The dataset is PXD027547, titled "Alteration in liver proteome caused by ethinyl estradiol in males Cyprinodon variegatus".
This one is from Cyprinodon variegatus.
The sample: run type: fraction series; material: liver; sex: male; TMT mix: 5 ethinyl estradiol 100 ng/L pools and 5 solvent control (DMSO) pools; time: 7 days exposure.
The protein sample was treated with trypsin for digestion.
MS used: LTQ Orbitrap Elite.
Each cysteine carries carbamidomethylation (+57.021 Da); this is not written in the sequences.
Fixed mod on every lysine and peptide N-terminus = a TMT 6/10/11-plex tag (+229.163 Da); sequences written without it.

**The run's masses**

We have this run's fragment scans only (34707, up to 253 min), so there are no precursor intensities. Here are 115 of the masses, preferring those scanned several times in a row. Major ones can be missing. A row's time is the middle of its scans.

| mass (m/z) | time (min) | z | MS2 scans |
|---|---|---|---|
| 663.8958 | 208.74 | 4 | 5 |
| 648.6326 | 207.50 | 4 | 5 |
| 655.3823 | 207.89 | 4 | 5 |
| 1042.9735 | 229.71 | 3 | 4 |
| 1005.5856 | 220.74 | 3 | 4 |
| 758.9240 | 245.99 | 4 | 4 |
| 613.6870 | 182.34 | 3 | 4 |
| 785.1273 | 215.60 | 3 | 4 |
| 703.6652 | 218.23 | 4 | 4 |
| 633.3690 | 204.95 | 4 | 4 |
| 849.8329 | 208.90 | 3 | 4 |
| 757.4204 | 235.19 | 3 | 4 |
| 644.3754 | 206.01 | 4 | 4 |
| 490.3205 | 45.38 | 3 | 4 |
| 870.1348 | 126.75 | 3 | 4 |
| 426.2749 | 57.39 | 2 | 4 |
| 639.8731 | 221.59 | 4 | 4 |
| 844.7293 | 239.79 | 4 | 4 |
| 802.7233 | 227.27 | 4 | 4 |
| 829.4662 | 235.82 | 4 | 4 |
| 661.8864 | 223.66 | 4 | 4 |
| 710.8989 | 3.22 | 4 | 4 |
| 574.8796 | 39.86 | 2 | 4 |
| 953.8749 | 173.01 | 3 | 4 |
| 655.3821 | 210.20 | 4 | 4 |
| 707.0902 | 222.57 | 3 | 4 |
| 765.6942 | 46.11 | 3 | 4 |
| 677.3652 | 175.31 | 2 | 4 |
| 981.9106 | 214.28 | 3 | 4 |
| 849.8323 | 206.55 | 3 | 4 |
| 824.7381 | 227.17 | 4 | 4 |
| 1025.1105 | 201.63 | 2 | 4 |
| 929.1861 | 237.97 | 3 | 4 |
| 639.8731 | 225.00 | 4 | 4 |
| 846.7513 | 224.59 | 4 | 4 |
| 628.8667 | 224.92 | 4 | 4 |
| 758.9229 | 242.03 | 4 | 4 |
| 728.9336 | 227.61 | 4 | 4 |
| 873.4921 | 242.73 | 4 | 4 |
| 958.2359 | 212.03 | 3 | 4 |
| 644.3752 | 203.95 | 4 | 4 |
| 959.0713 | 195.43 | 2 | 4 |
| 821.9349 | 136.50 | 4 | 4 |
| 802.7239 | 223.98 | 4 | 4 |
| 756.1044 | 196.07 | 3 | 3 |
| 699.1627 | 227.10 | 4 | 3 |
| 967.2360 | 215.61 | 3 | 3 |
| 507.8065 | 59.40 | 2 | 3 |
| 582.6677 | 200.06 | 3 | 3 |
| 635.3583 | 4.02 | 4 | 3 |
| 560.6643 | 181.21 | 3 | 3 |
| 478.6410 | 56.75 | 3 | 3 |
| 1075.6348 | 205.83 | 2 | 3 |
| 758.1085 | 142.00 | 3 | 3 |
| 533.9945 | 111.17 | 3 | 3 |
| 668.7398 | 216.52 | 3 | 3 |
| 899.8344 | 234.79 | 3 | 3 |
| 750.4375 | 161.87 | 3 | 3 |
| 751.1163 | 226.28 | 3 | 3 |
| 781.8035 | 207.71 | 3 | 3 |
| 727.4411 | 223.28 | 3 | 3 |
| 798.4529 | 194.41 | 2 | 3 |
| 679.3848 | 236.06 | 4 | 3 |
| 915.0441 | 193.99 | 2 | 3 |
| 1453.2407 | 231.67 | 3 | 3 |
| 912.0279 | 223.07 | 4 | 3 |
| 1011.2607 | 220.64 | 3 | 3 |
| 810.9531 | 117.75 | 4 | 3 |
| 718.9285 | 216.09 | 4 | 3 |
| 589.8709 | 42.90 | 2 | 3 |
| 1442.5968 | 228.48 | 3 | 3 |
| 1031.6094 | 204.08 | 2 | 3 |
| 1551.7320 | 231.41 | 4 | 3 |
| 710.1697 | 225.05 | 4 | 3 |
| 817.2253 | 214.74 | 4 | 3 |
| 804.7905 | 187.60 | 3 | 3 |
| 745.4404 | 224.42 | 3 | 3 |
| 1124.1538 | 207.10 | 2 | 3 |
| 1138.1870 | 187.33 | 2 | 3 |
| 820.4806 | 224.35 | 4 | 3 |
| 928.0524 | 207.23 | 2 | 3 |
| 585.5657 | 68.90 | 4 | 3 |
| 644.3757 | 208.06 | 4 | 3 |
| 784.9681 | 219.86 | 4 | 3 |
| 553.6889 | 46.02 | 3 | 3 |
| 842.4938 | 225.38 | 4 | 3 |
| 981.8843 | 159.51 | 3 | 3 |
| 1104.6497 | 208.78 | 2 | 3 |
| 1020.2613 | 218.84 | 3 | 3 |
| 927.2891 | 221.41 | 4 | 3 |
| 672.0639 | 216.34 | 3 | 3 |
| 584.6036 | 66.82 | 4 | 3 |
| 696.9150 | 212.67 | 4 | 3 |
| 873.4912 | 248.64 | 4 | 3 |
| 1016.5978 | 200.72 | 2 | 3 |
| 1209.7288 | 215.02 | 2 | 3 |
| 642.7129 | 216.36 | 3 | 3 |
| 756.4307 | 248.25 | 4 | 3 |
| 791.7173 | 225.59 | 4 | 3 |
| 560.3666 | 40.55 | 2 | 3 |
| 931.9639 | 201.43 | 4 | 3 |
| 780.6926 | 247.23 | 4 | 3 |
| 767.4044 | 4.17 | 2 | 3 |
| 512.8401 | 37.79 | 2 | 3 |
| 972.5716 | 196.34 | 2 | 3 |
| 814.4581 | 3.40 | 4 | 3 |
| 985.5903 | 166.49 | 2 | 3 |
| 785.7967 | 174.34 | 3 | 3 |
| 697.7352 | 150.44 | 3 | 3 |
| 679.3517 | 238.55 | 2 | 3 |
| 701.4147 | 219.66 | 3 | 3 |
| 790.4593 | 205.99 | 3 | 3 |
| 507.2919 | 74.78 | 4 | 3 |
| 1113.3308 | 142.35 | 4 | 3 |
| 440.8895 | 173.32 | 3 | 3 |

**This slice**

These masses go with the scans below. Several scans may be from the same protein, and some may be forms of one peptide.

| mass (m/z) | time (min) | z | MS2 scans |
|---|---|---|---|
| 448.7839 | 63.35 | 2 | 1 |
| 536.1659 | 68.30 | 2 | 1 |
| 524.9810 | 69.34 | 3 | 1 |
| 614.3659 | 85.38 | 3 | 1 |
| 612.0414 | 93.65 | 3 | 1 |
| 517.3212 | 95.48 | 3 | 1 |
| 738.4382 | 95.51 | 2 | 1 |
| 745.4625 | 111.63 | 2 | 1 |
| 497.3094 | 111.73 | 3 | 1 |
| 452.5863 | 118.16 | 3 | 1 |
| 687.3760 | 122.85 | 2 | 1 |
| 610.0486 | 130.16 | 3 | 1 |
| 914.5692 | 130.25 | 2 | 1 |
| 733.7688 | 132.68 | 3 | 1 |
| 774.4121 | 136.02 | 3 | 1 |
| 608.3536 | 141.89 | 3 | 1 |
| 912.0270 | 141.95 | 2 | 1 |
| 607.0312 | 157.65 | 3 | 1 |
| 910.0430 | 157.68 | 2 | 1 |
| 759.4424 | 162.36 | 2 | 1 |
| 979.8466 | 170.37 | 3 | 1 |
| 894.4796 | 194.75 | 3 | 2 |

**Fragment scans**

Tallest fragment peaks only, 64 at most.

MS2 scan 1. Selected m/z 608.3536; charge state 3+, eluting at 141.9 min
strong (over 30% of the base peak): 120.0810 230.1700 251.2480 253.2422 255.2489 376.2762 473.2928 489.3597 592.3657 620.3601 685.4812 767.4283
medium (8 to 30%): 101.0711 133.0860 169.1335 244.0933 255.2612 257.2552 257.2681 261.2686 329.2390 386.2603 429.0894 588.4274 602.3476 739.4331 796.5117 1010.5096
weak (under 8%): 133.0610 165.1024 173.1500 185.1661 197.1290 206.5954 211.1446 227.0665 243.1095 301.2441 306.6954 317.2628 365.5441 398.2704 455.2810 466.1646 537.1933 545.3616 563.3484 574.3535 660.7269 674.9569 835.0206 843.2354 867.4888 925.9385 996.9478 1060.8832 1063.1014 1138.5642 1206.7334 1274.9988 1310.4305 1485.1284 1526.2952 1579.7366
Fragment assignments:
  376.28 y1 +K
  489.36 y2 +L
  588.43 y3 +V
  685.48 y4 +P
  602.35 y8++
  329.24 b1 +V
  386.26 b2 +G
  473.29 b3 +S
  620.36 b4 +F
  767.43 b5 +F
  1010.51 b7 +QD
  1138.56 b8 +Q
  796.51 y5-NH3
  455.28 b3-H2O
  301.24 a1
  592.37 a4
  739.43 a5
  169.13 int PV-CO
  197.13 int PV
  244.09 int QD
  101.07 imm. Q
  120.08 imm. F
  230.17 tag ion
Assignment: VGSFFQDQPVLK (prob. 99%)
Source protein: Acyl-CoA dehydrogenase family member 11-like (A0A3Q2CU91)

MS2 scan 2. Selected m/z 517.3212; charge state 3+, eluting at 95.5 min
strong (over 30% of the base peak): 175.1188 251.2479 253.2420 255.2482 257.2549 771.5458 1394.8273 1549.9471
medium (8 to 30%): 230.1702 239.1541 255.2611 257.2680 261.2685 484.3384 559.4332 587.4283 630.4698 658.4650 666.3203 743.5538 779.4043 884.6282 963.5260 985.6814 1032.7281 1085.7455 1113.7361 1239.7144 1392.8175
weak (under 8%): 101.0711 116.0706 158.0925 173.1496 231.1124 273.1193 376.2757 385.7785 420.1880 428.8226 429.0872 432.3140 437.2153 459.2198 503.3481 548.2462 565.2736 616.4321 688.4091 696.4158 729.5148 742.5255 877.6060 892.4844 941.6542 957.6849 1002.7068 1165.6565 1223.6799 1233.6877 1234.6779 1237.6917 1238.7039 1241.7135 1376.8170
Fragment assignments:
  175.12 y1 +R
  437.22 y3 +FD
  565.27 y4 +Q
  666.32 y5 +T
  779.40 y6 +L
  892.48 y7 +I
  963.53 y8 +A
  587.43 b1 +K
  658.47 b2 +A
  771.55 b3 +I
  884.63 b4 +L
  985.68 b5 +T
  1113.74 b6 +Q
  158.09 y1-NH3
  273.12 y2-NH3
  420.19 y3-NH3
  548.25 y4-NH3
  484.34 b5-H2O++
  559.43 a1
  630.47 a2
  743.55 a3
  957.68 a5
  1085.75 a6
  1549.95 parent
  101.07 imm. Q
  230.17 tag ion
Assignment: KAILTQFDR (prob. 99%)
Source protein: Flavin-containing monooxygenase (A0A3Q2DQ20)

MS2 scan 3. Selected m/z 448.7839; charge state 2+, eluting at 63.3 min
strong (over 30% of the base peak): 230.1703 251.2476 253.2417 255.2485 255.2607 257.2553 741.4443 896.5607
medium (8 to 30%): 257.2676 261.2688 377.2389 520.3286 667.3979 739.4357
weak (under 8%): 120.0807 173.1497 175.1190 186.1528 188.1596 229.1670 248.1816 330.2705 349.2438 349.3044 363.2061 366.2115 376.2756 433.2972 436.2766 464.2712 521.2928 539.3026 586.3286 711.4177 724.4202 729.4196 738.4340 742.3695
Fragment assignments: -
Assignment: not identified

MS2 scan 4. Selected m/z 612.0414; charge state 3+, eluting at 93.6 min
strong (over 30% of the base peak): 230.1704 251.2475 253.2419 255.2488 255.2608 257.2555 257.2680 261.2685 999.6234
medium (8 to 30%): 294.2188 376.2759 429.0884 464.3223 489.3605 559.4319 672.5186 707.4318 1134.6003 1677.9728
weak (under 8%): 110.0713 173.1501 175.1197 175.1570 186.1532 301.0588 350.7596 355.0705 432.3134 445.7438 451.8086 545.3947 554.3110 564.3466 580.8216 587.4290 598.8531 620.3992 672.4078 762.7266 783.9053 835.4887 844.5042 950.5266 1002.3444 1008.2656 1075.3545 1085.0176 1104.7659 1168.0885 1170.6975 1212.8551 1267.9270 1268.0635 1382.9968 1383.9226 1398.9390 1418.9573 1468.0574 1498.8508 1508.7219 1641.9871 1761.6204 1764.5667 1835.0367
Fragment assignments:
  376.28 y1 +K
  489.36 y2 +I
  620.40 y3 +M
  707.43 y4 +S
  835.49 y5 +Q
  950.53 y6 +N[+0.9840]
  1134.60 y8 +PS
  587.43 b1 +K
  294.22 b1++
  350.76 b2++ +L
  999.62 b5 +PSN[+0.9840]
  564.35 b6++ +Q
  598.85 b7-H2O++
  559.43 a1
  672.52 a2
  230.17 tag ion
Assignment: KLPSN[+0.9840]QSMIK (prob. 99%)
Source protein: Flavin-containing monooxygenase (A0A3Q2DQ20)

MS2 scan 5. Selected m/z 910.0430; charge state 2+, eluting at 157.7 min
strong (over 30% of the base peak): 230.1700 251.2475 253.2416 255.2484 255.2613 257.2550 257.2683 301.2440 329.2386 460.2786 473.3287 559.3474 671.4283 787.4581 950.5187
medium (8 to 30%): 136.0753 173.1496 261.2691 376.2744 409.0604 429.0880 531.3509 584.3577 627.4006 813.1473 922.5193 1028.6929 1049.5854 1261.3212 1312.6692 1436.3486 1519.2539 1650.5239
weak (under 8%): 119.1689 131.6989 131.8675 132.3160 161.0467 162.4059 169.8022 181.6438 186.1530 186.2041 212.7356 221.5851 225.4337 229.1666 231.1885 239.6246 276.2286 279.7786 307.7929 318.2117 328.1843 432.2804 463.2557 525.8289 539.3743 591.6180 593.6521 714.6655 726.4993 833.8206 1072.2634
Fragment assignments:
  376.27 y1 +K
  473.33 y2 +P
  671.43 y4 +PT
  329.24 b1 +V
  460.28 b2 +M
  559.35 b3 +V
  787.46 b5 +LD
  950.52 b6 +Y
  1049.59 b7 +V
  301.24 a1
  432.28 a2
  531.35 a3
  328.18 int VLD
  136.08 imm. Y
  230.17 tag ion
Assignment: VMVLDYVVPTPK (prob. 99%)
Source protein: thioredoxin-disulfide reductase (NADPH) (A0A3Q2C8C1)

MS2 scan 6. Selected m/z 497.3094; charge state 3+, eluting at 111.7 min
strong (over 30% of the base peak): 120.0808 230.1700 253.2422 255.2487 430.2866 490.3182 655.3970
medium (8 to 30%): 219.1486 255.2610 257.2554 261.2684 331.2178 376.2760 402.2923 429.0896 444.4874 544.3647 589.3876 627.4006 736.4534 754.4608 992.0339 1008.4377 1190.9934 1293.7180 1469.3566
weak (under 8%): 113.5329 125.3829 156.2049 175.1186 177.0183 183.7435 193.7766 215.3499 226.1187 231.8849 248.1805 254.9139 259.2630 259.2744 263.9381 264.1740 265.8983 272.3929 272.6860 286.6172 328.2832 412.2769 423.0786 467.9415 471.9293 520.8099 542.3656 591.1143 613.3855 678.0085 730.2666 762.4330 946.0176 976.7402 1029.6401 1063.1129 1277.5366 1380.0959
Fragment assignments:
  376.28 y1 +K
  490.32 y2 +N
  589.39 y3 +V
  736.45 y4 +F
  331.22 b1 +T
  430.29 b2 +V
  655.40 b4 +PQ
  754.46 b5 +V
  412.28 b2-H2O
  402.29 a2
  627.40 a4
  226.12 int PQ
  120.08 imm. F
  230.17 tag ion
Assignment: TVPQVFVNK (prob. 99%)
Source protein: thioredoxin-disulfide reductase (NADPH) (A0A3Q2C8C1)

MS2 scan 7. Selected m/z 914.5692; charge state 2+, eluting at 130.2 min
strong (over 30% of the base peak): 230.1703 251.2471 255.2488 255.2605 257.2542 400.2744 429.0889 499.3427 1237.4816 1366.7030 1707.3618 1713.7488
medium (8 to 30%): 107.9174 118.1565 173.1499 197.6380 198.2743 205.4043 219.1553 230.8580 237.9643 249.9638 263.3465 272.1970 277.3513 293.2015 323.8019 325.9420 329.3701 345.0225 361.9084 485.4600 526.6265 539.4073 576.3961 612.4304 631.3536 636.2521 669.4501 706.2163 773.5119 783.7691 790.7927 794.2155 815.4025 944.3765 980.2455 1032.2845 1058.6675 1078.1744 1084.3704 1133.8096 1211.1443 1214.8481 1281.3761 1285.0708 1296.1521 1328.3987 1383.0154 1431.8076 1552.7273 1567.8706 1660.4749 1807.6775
Fragment assignments:
  576.40 y3 +SIK
  400.27 b2 +VA
  499.34 b3 +V
  612.43 b4 +I
  669.45 b5 +G
  773.51 y5-NH3
  230.17 tag ion
Assignment: VAVIGAGPSGLTSIK (prob. 90%)
Source protein: Flavin-containing monooxygenase (A0A3Q2DQ20)

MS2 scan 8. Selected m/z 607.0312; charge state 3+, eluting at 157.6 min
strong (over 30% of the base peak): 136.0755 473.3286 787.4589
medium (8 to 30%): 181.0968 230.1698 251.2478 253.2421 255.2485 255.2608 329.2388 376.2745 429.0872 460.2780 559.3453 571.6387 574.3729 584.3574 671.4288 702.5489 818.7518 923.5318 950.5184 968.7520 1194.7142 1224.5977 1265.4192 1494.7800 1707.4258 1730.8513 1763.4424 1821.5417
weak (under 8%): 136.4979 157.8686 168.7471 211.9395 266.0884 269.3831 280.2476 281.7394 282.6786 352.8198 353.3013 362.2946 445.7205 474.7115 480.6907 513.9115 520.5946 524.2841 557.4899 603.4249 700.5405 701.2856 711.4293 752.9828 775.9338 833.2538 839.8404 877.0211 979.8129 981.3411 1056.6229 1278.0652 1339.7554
The same neutral mass as scan 5, at another charge and at about the same time. Recurring here: that scan's b1, b2, b3, b5, b6, y1, y2 and y4.
Fragment assignments:
  376.27 y1 +K
  473.33 y2 +P
  574.37 y3 +T
  671.43 y4 +P
  329.24 b1 +V
  460.28 b2 +M
  559.35 b3 +V
  787.46 b5 +LD
  950.52 b6 +Y
  136.08 imm. Y
  230.17 tag ion
Assignment: VMVLDYVVPTPK (prob. 99%)
Source protein: thioredoxin-disulfide reductase (NADPH) (A0A3Q2C8C1)

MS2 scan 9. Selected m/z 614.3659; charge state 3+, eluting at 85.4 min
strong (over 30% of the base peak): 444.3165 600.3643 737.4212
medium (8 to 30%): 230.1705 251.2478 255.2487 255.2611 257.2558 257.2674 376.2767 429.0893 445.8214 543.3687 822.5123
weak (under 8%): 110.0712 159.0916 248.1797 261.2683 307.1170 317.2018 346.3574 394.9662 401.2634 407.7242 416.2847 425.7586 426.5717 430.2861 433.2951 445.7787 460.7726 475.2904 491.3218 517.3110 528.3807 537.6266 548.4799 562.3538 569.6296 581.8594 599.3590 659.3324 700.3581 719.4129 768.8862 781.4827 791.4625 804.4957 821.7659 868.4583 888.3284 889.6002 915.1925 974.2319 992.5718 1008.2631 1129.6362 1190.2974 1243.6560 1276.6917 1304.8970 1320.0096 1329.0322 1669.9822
Fragment assignments:
  376.28 y1 +K
  562.35 y2 +W
  317.20 y3++ +A
  791.46 y5 +SA
  600.36 b3 +RVD
  737.42 b4 +H
  425.76 b5++ +I
  475.29 b6++ +V
  719.41 b4-H2O
  517.31 b7-NH3++
  110.07 imm. H
  159.09 imm. W
  230.17 tag ion
Assignment: RVDHIVTSAAWK (prob. 99%)
Source protein: Acyl-CoA dehydrogenase family member 11-like (A0A3Q2CU91)

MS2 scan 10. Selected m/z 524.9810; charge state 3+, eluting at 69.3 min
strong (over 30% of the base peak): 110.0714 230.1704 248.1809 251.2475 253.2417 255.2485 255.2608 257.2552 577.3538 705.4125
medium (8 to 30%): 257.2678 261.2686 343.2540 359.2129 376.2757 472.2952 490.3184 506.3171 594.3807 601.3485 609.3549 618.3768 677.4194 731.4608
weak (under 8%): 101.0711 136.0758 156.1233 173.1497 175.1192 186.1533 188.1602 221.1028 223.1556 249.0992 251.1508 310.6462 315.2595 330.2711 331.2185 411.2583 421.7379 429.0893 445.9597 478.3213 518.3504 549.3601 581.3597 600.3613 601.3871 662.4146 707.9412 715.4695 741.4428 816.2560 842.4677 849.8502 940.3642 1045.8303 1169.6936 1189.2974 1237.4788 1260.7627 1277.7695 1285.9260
Fragment assignments:
  376.28 y1 +K
  490.32 y2 +N
  618.38 y3 +Q
  731.46 y4 +L
  343.25 b1 +L
  506.32 b2 +Y
  577.35 b3 +A
  705.41 b4 +Q
  842.47 b5 +H
  421.74 b5++
  601.35 y3-NH3
  315.26 a1
  478.32 a2
  549.36 a3
  677.42 a4
  101.07 imm. Q
  110.07 imm. H
  136.08 imm. Y
  230.17 tag ion
Assignment: LYAQHLQNK (prob. 99%)
Source protein: Presequence protease, mitochondrial (A0A3Q2GDE1)

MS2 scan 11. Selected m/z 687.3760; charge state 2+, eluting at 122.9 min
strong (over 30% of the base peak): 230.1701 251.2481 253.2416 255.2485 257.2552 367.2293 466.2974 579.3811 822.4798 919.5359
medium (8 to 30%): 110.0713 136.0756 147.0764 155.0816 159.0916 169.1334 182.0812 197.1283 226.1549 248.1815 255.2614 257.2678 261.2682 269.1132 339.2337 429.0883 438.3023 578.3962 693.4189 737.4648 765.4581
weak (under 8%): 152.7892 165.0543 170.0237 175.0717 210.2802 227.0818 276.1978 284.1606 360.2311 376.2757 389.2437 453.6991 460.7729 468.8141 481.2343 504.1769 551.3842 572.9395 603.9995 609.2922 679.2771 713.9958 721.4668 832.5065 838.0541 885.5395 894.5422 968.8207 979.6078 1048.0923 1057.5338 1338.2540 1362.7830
Fragment assignments:
  182.08 y1 +Y
  269.11 y2 +S
  609.29 y6
  367.23 b1 +H
  466.30 b2 +V
  579.38 b3 +L
  765.46 b4 +W
  822.48 b5 +G
  919.54 b6 +P
  339.23 a1
  438.30 a2
  551.38 a3
  737.46 a4
  147.08 int SS-CO
  155.08 int GP
  169.13 int PV-CO
  175.07 int SS
  197.13 int PV
  284.16 int PVS
  110.07 imm. H
  136.08 imm. Y
  159.09 imm. W
  230.17 tag ion
Assignment: HVLWGPVSSY (prob. 99%)
Source protein: Flavin-containing monooxygenase (A0A3Q2DQ20)

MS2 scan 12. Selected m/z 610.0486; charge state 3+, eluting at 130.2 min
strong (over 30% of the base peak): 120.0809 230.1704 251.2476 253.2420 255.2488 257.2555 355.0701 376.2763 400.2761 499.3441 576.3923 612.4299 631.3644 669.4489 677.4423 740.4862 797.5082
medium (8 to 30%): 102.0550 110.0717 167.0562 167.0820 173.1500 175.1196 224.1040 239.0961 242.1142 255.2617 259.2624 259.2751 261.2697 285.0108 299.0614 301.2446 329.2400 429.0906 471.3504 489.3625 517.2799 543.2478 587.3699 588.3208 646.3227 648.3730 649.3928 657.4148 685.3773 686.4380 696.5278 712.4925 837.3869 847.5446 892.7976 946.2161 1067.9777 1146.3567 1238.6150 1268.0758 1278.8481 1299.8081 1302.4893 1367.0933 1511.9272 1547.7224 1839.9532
Same neutral mass as scan 7, in a different charge state and at about the same time. Shared peaks include that scan's b2, b3, b4, b5 and y3.
Fragment assignments:
  376.28 y1 +K
  489.36 y2 +I
  576.39 y3 +S
  677.44 y4 +T
  847.54 y6 +GL
  329.24 b1 +V
  400.28 b2 +A
  499.34 b3 +V
  612.43 b4 +I
  669.45 b5 +G
  740.49 b6 +A
  797.51 b7 +G
  301.24 a1
  471.35 a3
  712.49 a6
  224.10 int GPS-H2O
  242.11 int GPS
  230.17 tag ion
Assignment: VAVIGAGPSGLTSIK (prob. 99%)
Source protein: Flavin-containing monooxygenase (A0A3Q2DQ20)

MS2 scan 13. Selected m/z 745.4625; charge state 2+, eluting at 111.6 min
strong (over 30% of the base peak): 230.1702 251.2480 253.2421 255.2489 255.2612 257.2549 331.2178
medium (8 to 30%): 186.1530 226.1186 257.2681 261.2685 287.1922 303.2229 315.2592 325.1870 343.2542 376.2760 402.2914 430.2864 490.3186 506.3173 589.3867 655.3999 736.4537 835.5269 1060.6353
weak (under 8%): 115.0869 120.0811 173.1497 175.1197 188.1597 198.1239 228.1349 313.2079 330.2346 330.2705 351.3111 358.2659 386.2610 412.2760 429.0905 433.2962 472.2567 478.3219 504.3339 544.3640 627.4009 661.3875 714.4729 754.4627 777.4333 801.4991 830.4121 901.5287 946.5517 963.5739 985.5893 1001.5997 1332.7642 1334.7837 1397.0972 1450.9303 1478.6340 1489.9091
Same neutral mass as scan 6, in a different charge state and at about the same time. The peaks in common include scan 6's b1, b2, b4, b5, y1, y2, y3 and y4.
Fragment assignments:
  376.28 y1 +K
  490.32 y2 +N
  589.39 y3 +V
  736.45 y4 +F
  835.53 y5 +V
  963.57 y6 +Q
  1060.64 y7 +P
  331.22 b1 +T
  430.29 b2 +V
  655.40 b4 +PQ
  754.46 b5 +V
  901.53 b6 +F
  358.27 y1-H2O
  946.55 y6-NH3
  412.28 b2-H2O
  303.22 a1
  402.29 a2
  627.40 a4
  1489.91 parent
  325.19 int VPQ
  472.26 int PQVF
  120.08 imm. F
  230.17 tag ion
Assignment: TVPQVFVNK (prob. 99%)
Source protein: thioredoxin-disulfide reductase (NADPH) (A0A3Q2C8C1)
Looks chimeric with: LYPSSPLAGK, 2+, precursor 745.95. Ions: y2 433.30, y3 504.33, b2 506.32, y5 714.47, b5 777.43, y6 801.50, y8 985.59

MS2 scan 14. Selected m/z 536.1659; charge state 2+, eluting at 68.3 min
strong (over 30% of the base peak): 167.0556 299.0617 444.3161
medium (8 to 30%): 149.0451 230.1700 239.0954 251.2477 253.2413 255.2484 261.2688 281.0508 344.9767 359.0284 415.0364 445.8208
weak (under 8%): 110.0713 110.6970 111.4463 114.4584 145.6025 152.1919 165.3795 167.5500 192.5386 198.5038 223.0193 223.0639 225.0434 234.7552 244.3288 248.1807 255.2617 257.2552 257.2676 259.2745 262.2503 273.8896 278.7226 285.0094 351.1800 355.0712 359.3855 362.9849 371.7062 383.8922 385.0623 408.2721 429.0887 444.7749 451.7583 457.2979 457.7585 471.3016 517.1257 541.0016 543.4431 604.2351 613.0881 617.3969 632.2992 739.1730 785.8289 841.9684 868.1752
Fragment assignments: -
Assignment: not identified

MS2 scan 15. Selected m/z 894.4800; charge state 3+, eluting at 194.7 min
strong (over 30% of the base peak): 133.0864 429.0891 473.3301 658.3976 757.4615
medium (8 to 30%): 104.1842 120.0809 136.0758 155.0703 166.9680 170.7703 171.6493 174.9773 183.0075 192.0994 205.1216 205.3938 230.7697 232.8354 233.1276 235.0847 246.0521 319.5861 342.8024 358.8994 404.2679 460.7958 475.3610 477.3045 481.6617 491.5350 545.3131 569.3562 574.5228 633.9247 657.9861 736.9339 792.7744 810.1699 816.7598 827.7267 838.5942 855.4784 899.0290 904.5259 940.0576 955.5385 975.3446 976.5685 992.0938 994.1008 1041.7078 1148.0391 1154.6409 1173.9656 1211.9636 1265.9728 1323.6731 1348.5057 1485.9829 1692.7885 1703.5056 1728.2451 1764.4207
Fragment assignments:
  473.33 y2 +PK
  545.31 b3 +VDT
  658.40 b4 +L
  757.46 b5 +V
  904.53 b6 +F
  976.57 y6-NH3
  120.08 imm. F
  136.08 imm. Y
Assignment: VDTLVFATGYNYDFPYLPK (prob. 90%)
Source protein: Flavin-containing monooxygenase (A0A3Q2DQ20)

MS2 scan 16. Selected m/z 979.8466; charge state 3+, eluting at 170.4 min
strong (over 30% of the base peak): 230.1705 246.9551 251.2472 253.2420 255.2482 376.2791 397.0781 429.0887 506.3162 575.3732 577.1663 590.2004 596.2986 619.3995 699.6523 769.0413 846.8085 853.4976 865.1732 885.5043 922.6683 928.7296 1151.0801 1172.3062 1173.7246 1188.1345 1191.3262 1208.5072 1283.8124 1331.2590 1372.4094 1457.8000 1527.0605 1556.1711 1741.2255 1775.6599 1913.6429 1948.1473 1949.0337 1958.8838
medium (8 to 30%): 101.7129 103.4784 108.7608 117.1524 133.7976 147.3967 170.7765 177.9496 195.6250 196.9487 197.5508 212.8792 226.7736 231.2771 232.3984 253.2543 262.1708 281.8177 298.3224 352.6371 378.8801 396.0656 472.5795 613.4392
Fragment assignments:
  376.28 y1 +K
  575.37 y4 +GAA
  506.32 b2 +LY
  619.40 b3 +I
  853.50 b5 +FS
  1457.80 b11
  1151.08 y20-H2O++
  230.17 tag ion
Assignment: LYIFSPSSGLYTCPLAM[+15.9949]TDGAAK (prob. 90%)
Source protein: Acyl-CoA dehydrogenase family member 11-like (A0A3Q2CU91)

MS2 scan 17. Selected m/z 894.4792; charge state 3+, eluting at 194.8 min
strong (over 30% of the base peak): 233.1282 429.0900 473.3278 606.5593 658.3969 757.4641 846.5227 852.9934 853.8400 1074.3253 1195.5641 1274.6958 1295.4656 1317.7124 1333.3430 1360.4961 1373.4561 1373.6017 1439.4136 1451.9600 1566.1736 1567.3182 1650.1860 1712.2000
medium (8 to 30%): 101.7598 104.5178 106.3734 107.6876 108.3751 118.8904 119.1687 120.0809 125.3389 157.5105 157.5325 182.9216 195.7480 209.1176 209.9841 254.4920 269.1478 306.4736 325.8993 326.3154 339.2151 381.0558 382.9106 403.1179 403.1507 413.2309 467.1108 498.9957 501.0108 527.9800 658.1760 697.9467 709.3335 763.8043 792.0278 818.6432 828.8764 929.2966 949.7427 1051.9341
The same precursor as scan 15 and at about the same time. Recurring here: scan 15's b4, b5 and y2.
Fragment assignments:
  473.33 y2 +PK
  846.52 y5 +PYL
  658.40 b4
  757.46 b5 +V
  120.08 imm. F
Assignment: VDTLVFATGYNYDFPYLPK (prob. 60%); other (prob. 40%)
Source protein: Flavin-containing monooxygenase (A0A3Q2DQ20), if the peptide is right

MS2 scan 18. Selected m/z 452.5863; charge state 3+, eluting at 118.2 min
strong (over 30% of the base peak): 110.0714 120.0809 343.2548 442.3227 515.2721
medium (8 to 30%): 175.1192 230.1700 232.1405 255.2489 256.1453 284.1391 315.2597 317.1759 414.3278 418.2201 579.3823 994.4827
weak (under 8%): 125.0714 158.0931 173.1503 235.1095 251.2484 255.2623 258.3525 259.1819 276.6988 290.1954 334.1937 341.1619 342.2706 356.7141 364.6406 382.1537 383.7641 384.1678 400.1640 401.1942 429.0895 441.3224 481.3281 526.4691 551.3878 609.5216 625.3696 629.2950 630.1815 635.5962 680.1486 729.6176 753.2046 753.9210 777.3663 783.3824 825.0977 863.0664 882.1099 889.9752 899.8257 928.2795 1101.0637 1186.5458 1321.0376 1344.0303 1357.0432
Fragment assignments:
  175.12 y1 +R
  232.14 y2 +G
  418.22 y3 +W
  515.27 y4 +P
  777.37 y6 +FD
  343.25 b1 +L
  442.32 b2 +V
  579.38 b3 +H
  290.20 b3++
  158.09 y1-NH3
  401.19 y3-NH3
  315.26 a1
  414.33 a2
  551.39 a3
  256.15 int PW-CO
  284.14 int PW
  341.16 int PWG
  400.16 int HFD
  110.07 imm. H
  120.08 imm. F
  230.17 tag ion
Assignment: LVHFDPWGR (prob. 99%)
Source protein: Acyl-CoA dehydrogenase family member 11-like (A0A3Q2CU91)

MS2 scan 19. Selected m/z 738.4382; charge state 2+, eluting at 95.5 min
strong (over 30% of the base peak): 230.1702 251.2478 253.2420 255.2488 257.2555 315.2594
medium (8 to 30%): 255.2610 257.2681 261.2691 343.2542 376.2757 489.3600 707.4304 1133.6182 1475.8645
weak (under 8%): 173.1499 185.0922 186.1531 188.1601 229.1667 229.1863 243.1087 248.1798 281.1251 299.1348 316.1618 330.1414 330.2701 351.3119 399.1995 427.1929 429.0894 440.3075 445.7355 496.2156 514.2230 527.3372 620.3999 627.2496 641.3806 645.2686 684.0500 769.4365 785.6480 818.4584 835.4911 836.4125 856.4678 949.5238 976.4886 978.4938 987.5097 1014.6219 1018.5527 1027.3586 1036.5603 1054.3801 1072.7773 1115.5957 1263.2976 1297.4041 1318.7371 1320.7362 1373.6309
Relative to scan 4, the neutral mass is about 358.24 Da lighter. The peaks in common include scan 4's y1, y2, y3, y4 and y5. Shifted by that mass: scan 4's b5 to 641.38 (b4 here).
Fragment assignments:
  376.28 y1 +K
  489.36 y2 +I
  620.40 y3 +M
  707.43 y4 +S
  835.49 y5 +Q
  949.52 y6 +N
  1036.56 y7 +S
  1133.62 y8 +P
  343.25 b1 +L
  440.31 b2 +P
  527.34 b3 +S
  641.38 b4 +N
  769.44 b5 +Q
  856.47 b6 +S
  987.51 b7 +M
  818.46 y5-NH3
  1018.55 y7-H2O
  1115.60 y8-H2O
  315.26 a1
  1475.86 parent
  281.13 int PSN-H2O
  299.13 int PSN
  330.14 int SNQ
  427.19 int PSNQ
  514.22 int PSNQS
  645.27 int PSNQSM
  230.17 tag ion
Assignment: LPSNQSMIK (prob. 99%)
Source protein: Flavin-containing monooxygenase (A0A3Q2DQ20)

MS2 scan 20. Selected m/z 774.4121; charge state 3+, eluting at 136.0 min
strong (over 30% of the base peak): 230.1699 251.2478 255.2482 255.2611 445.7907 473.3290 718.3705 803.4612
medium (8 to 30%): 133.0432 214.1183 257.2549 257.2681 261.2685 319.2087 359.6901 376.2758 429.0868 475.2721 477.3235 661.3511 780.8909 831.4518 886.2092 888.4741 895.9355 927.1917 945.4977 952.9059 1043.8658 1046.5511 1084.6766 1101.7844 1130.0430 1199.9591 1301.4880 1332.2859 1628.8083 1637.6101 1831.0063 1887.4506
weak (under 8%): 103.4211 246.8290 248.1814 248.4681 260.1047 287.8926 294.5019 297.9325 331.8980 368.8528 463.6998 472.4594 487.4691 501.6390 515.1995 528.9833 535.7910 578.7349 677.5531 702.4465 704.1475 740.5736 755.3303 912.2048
Fragment assignments:
  376.28 y1 +K
  473.33 y2 +P
  803.46 y5 +GCI
  475.27 b3 +GTS
  661.35 b4 +W
  718.37 b5 +G
  831.45 b6 +L
  888.47 b7 +G
  945.50 b8 +G
  1046.55 b9 +T
  133.04 imm. C(cam)
  230.17 tag ion
Assignment: GTSWGLGGTCVNVGCIPK (prob. 99%)
Source protein: thioredoxin-disulfide reductase (NADPH) (A0A3Q2C8C1)

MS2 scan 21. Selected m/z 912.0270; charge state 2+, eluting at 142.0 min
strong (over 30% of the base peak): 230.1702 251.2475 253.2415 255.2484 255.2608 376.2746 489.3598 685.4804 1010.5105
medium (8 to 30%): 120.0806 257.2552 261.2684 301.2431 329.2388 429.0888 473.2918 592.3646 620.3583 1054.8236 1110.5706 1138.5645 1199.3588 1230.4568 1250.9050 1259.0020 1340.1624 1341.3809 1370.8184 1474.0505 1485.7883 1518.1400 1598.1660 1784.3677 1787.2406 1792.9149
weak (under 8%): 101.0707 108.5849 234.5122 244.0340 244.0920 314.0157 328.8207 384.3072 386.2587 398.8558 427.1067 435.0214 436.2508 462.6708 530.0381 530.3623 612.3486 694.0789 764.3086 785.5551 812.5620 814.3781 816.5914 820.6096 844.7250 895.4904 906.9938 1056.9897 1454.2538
Same neutral mass as scan 1, in a different charge state and at about the same time. Recurring here: that scan's b2, b3, b4, b7, b8, y1, y2 and y4.
Fragment assignments:
  376.27 y1 +K
  489.36 y2 +L
  685.48 y4 +PV
  329.24 b1 +V
  386.26 b2 +G
  473.29 b3 +S
  620.36 b4 +F
  895.49 b6 +FQ
  1010.51 b7 +D
  1138.56 b8 +Q
  301.24 a1
  592.36 a4
  1110.57 a8
  101.07 imm. Q
  120.08 imm. F
  230.17 tag ion
Assignment: VGSFFQDQPVLK (prob. 99%)
Source protein: Acyl-CoA dehydrogenase family member 11-like (A0A3Q2CU91)

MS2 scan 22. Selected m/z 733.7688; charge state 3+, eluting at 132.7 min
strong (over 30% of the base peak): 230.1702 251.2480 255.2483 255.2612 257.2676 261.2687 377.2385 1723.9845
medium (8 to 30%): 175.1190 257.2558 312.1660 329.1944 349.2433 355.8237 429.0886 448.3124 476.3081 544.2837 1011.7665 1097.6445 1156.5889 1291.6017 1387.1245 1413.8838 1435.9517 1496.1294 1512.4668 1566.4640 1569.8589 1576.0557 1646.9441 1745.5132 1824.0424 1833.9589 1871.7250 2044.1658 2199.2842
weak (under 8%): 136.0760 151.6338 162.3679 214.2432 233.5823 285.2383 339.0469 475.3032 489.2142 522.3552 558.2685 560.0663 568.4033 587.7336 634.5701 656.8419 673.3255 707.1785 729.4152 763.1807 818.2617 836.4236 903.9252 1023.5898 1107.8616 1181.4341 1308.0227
Fragment assignments:
  175.12 y1 +R
  329.19 y3 +PG
  544.28 y6 +AGS
  673.33 y7 +E
  1156.59 y11
  1723.98 y14 +PIK
  377.24 b1 +F
  476.31 b2 +V
  522.36 b5++ +PIK
  1413.88 b8 +IEQ
  312.17 y3-NH3
  349.24 a1
  448.31 a2
  2199.28 parent
  568.40 int PIK
  230.17 tag ion
Assignment: FVPIKIEQLEAGSPGR (prob. 99%)
Source protein: thioredoxin-disulfide reductase (NADPH) (A0A3Q2C8C1)

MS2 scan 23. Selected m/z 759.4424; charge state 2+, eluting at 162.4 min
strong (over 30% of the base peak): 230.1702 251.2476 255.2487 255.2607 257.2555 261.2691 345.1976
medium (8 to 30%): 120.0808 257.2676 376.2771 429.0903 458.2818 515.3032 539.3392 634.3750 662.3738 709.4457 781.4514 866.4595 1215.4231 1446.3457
Fragment assignments:
  376.28 y1 +K
  539.34 y2 +Y
  709.45 y4 +GL
  345.20 b1 +D
  458.28 b2 +L
  515.30 b3 +G
  662.37 b4 +F
  866.46 b6 +FG
  634.38 a4
  120.08 imm. F
  230.17 tag ion
Assignment: DLGFFGLYK (prob. 99%)
Source protein: Solute carrier family 25 member 12 (A0A3Q2DDZ9)

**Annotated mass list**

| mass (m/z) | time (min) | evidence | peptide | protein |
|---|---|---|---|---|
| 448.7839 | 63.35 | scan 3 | not assigned | - |
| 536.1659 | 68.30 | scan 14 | not assigned | - |
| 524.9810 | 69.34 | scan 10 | LYAQHLQNK | Presequence protease, mitochondrial (A0A3Q2GDE1) |
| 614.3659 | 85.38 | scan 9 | RVDHIVTSAAWK | Acyl-CoA dehydrogenase family member 11-like (A0A3Q2CU91) |
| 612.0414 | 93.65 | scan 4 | KLPSN[+0.9840]QSMIK | Flavin-containing monooxygenase (A0A3Q2DQ20) |
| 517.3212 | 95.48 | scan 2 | KAILTQFDR | Flavin-containing monooxygenase (A0A3Q2DQ20) |
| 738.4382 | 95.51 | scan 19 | LPSNQSMIK | Flavin-containing monooxygenase (A0A3Q2DQ20) |
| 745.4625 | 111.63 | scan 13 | TVPQVFVNK | thioredoxin-disulfide reductase (NADPH) (A0A3Q2C8C1) |
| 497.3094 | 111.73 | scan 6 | TVPQVFVNK | thioredoxin-disulfide reductase (NADPH) (A0A3Q2C8C1) |
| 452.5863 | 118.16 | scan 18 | LVHFDPWGR | Acyl-CoA dehydrogenase family member 11-like (A0A3Q2CU91) |
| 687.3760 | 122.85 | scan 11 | HVLWGPVSSY | Flavin-containing monooxygenase (A0A3Q2DQ20) |
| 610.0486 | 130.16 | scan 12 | VAVIGAGPSGLTSIK | Flavin-containing monooxygenase (A0A3Q2DQ20) |
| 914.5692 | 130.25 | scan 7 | VAVIGAGPSGLTSIK | Flavin-containing monooxygenase (A0A3Q2DQ20) |
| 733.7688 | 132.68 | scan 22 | FVPIKIEQLEAGSPGR | thioredoxin-disulfide reductase (NADPH) (A0A3Q2C8C1) |
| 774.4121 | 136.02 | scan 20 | GTSWGLGGTCVNVGCIPK | thioredoxin-disulfide reductase (NADPH) (A0A3Q2C8C1) |
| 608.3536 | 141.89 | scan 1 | VGSFFQDQPVLK | Acyl-CoA dehydrogenase family member 11-like (A0A3Q2CU91) |
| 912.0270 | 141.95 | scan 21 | VGSFFQDQPVLK | Acyl-CoA dehydrogenase family member 11-like (A0A3Q2CU91) |
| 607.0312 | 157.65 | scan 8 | VMVLDYVVPTPK | thioredoxin-disulfide reductase (NADPH) (A0A3Q2C8C1) |
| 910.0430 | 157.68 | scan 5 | VMVLDYVVPTPK | thioredoxin-disulfide reductase (NADPH) (A0A3Q2C8C1) |
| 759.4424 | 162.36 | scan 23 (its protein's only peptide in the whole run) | DLGFFGLYK | Solute carrier family 25 member 12 (A0A3Q2DDZ9) (rests on one peptide) |
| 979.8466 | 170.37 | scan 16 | LYIFSPSSGLYTCPLAM[+15.9949]TDGAAK | Acyl-CoA dehydrogenase family member 11-like (A0A3Q2CU91) |
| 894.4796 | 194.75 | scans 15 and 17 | VDTLVFATGYNYDFPYLPK | Flavin-containing monooxygenase (A0A3Q2DQ20) |

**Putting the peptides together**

- Scans 1, 9, 16, 18 and 21: 4 peptides of Acyl-CoA dehydrogenase family member 11-like (A0A3Q2CU91). These scans cover residues 63-74, 129-149 and 181-203 of its 635 residues.
- Scans 2, 4, 7, 11, 12, 15 and 19: 6 peptides of Flavin-containing monooxygenase (A0A3Q2DQ20). These scans cover residues 5-19, 286-304, 362-371, 426-435 and 450-458 of its 508 residues. Scan 17 may belong here too.
- Scans 5, 6, 8, 13, 20 and 22: 4 peptides of thioredoxin-disulfide reductase (NADPH) (A0A3Q2C8C1). These scans cover residues 77-85, 141-170 and 354-369 of its 600 residues.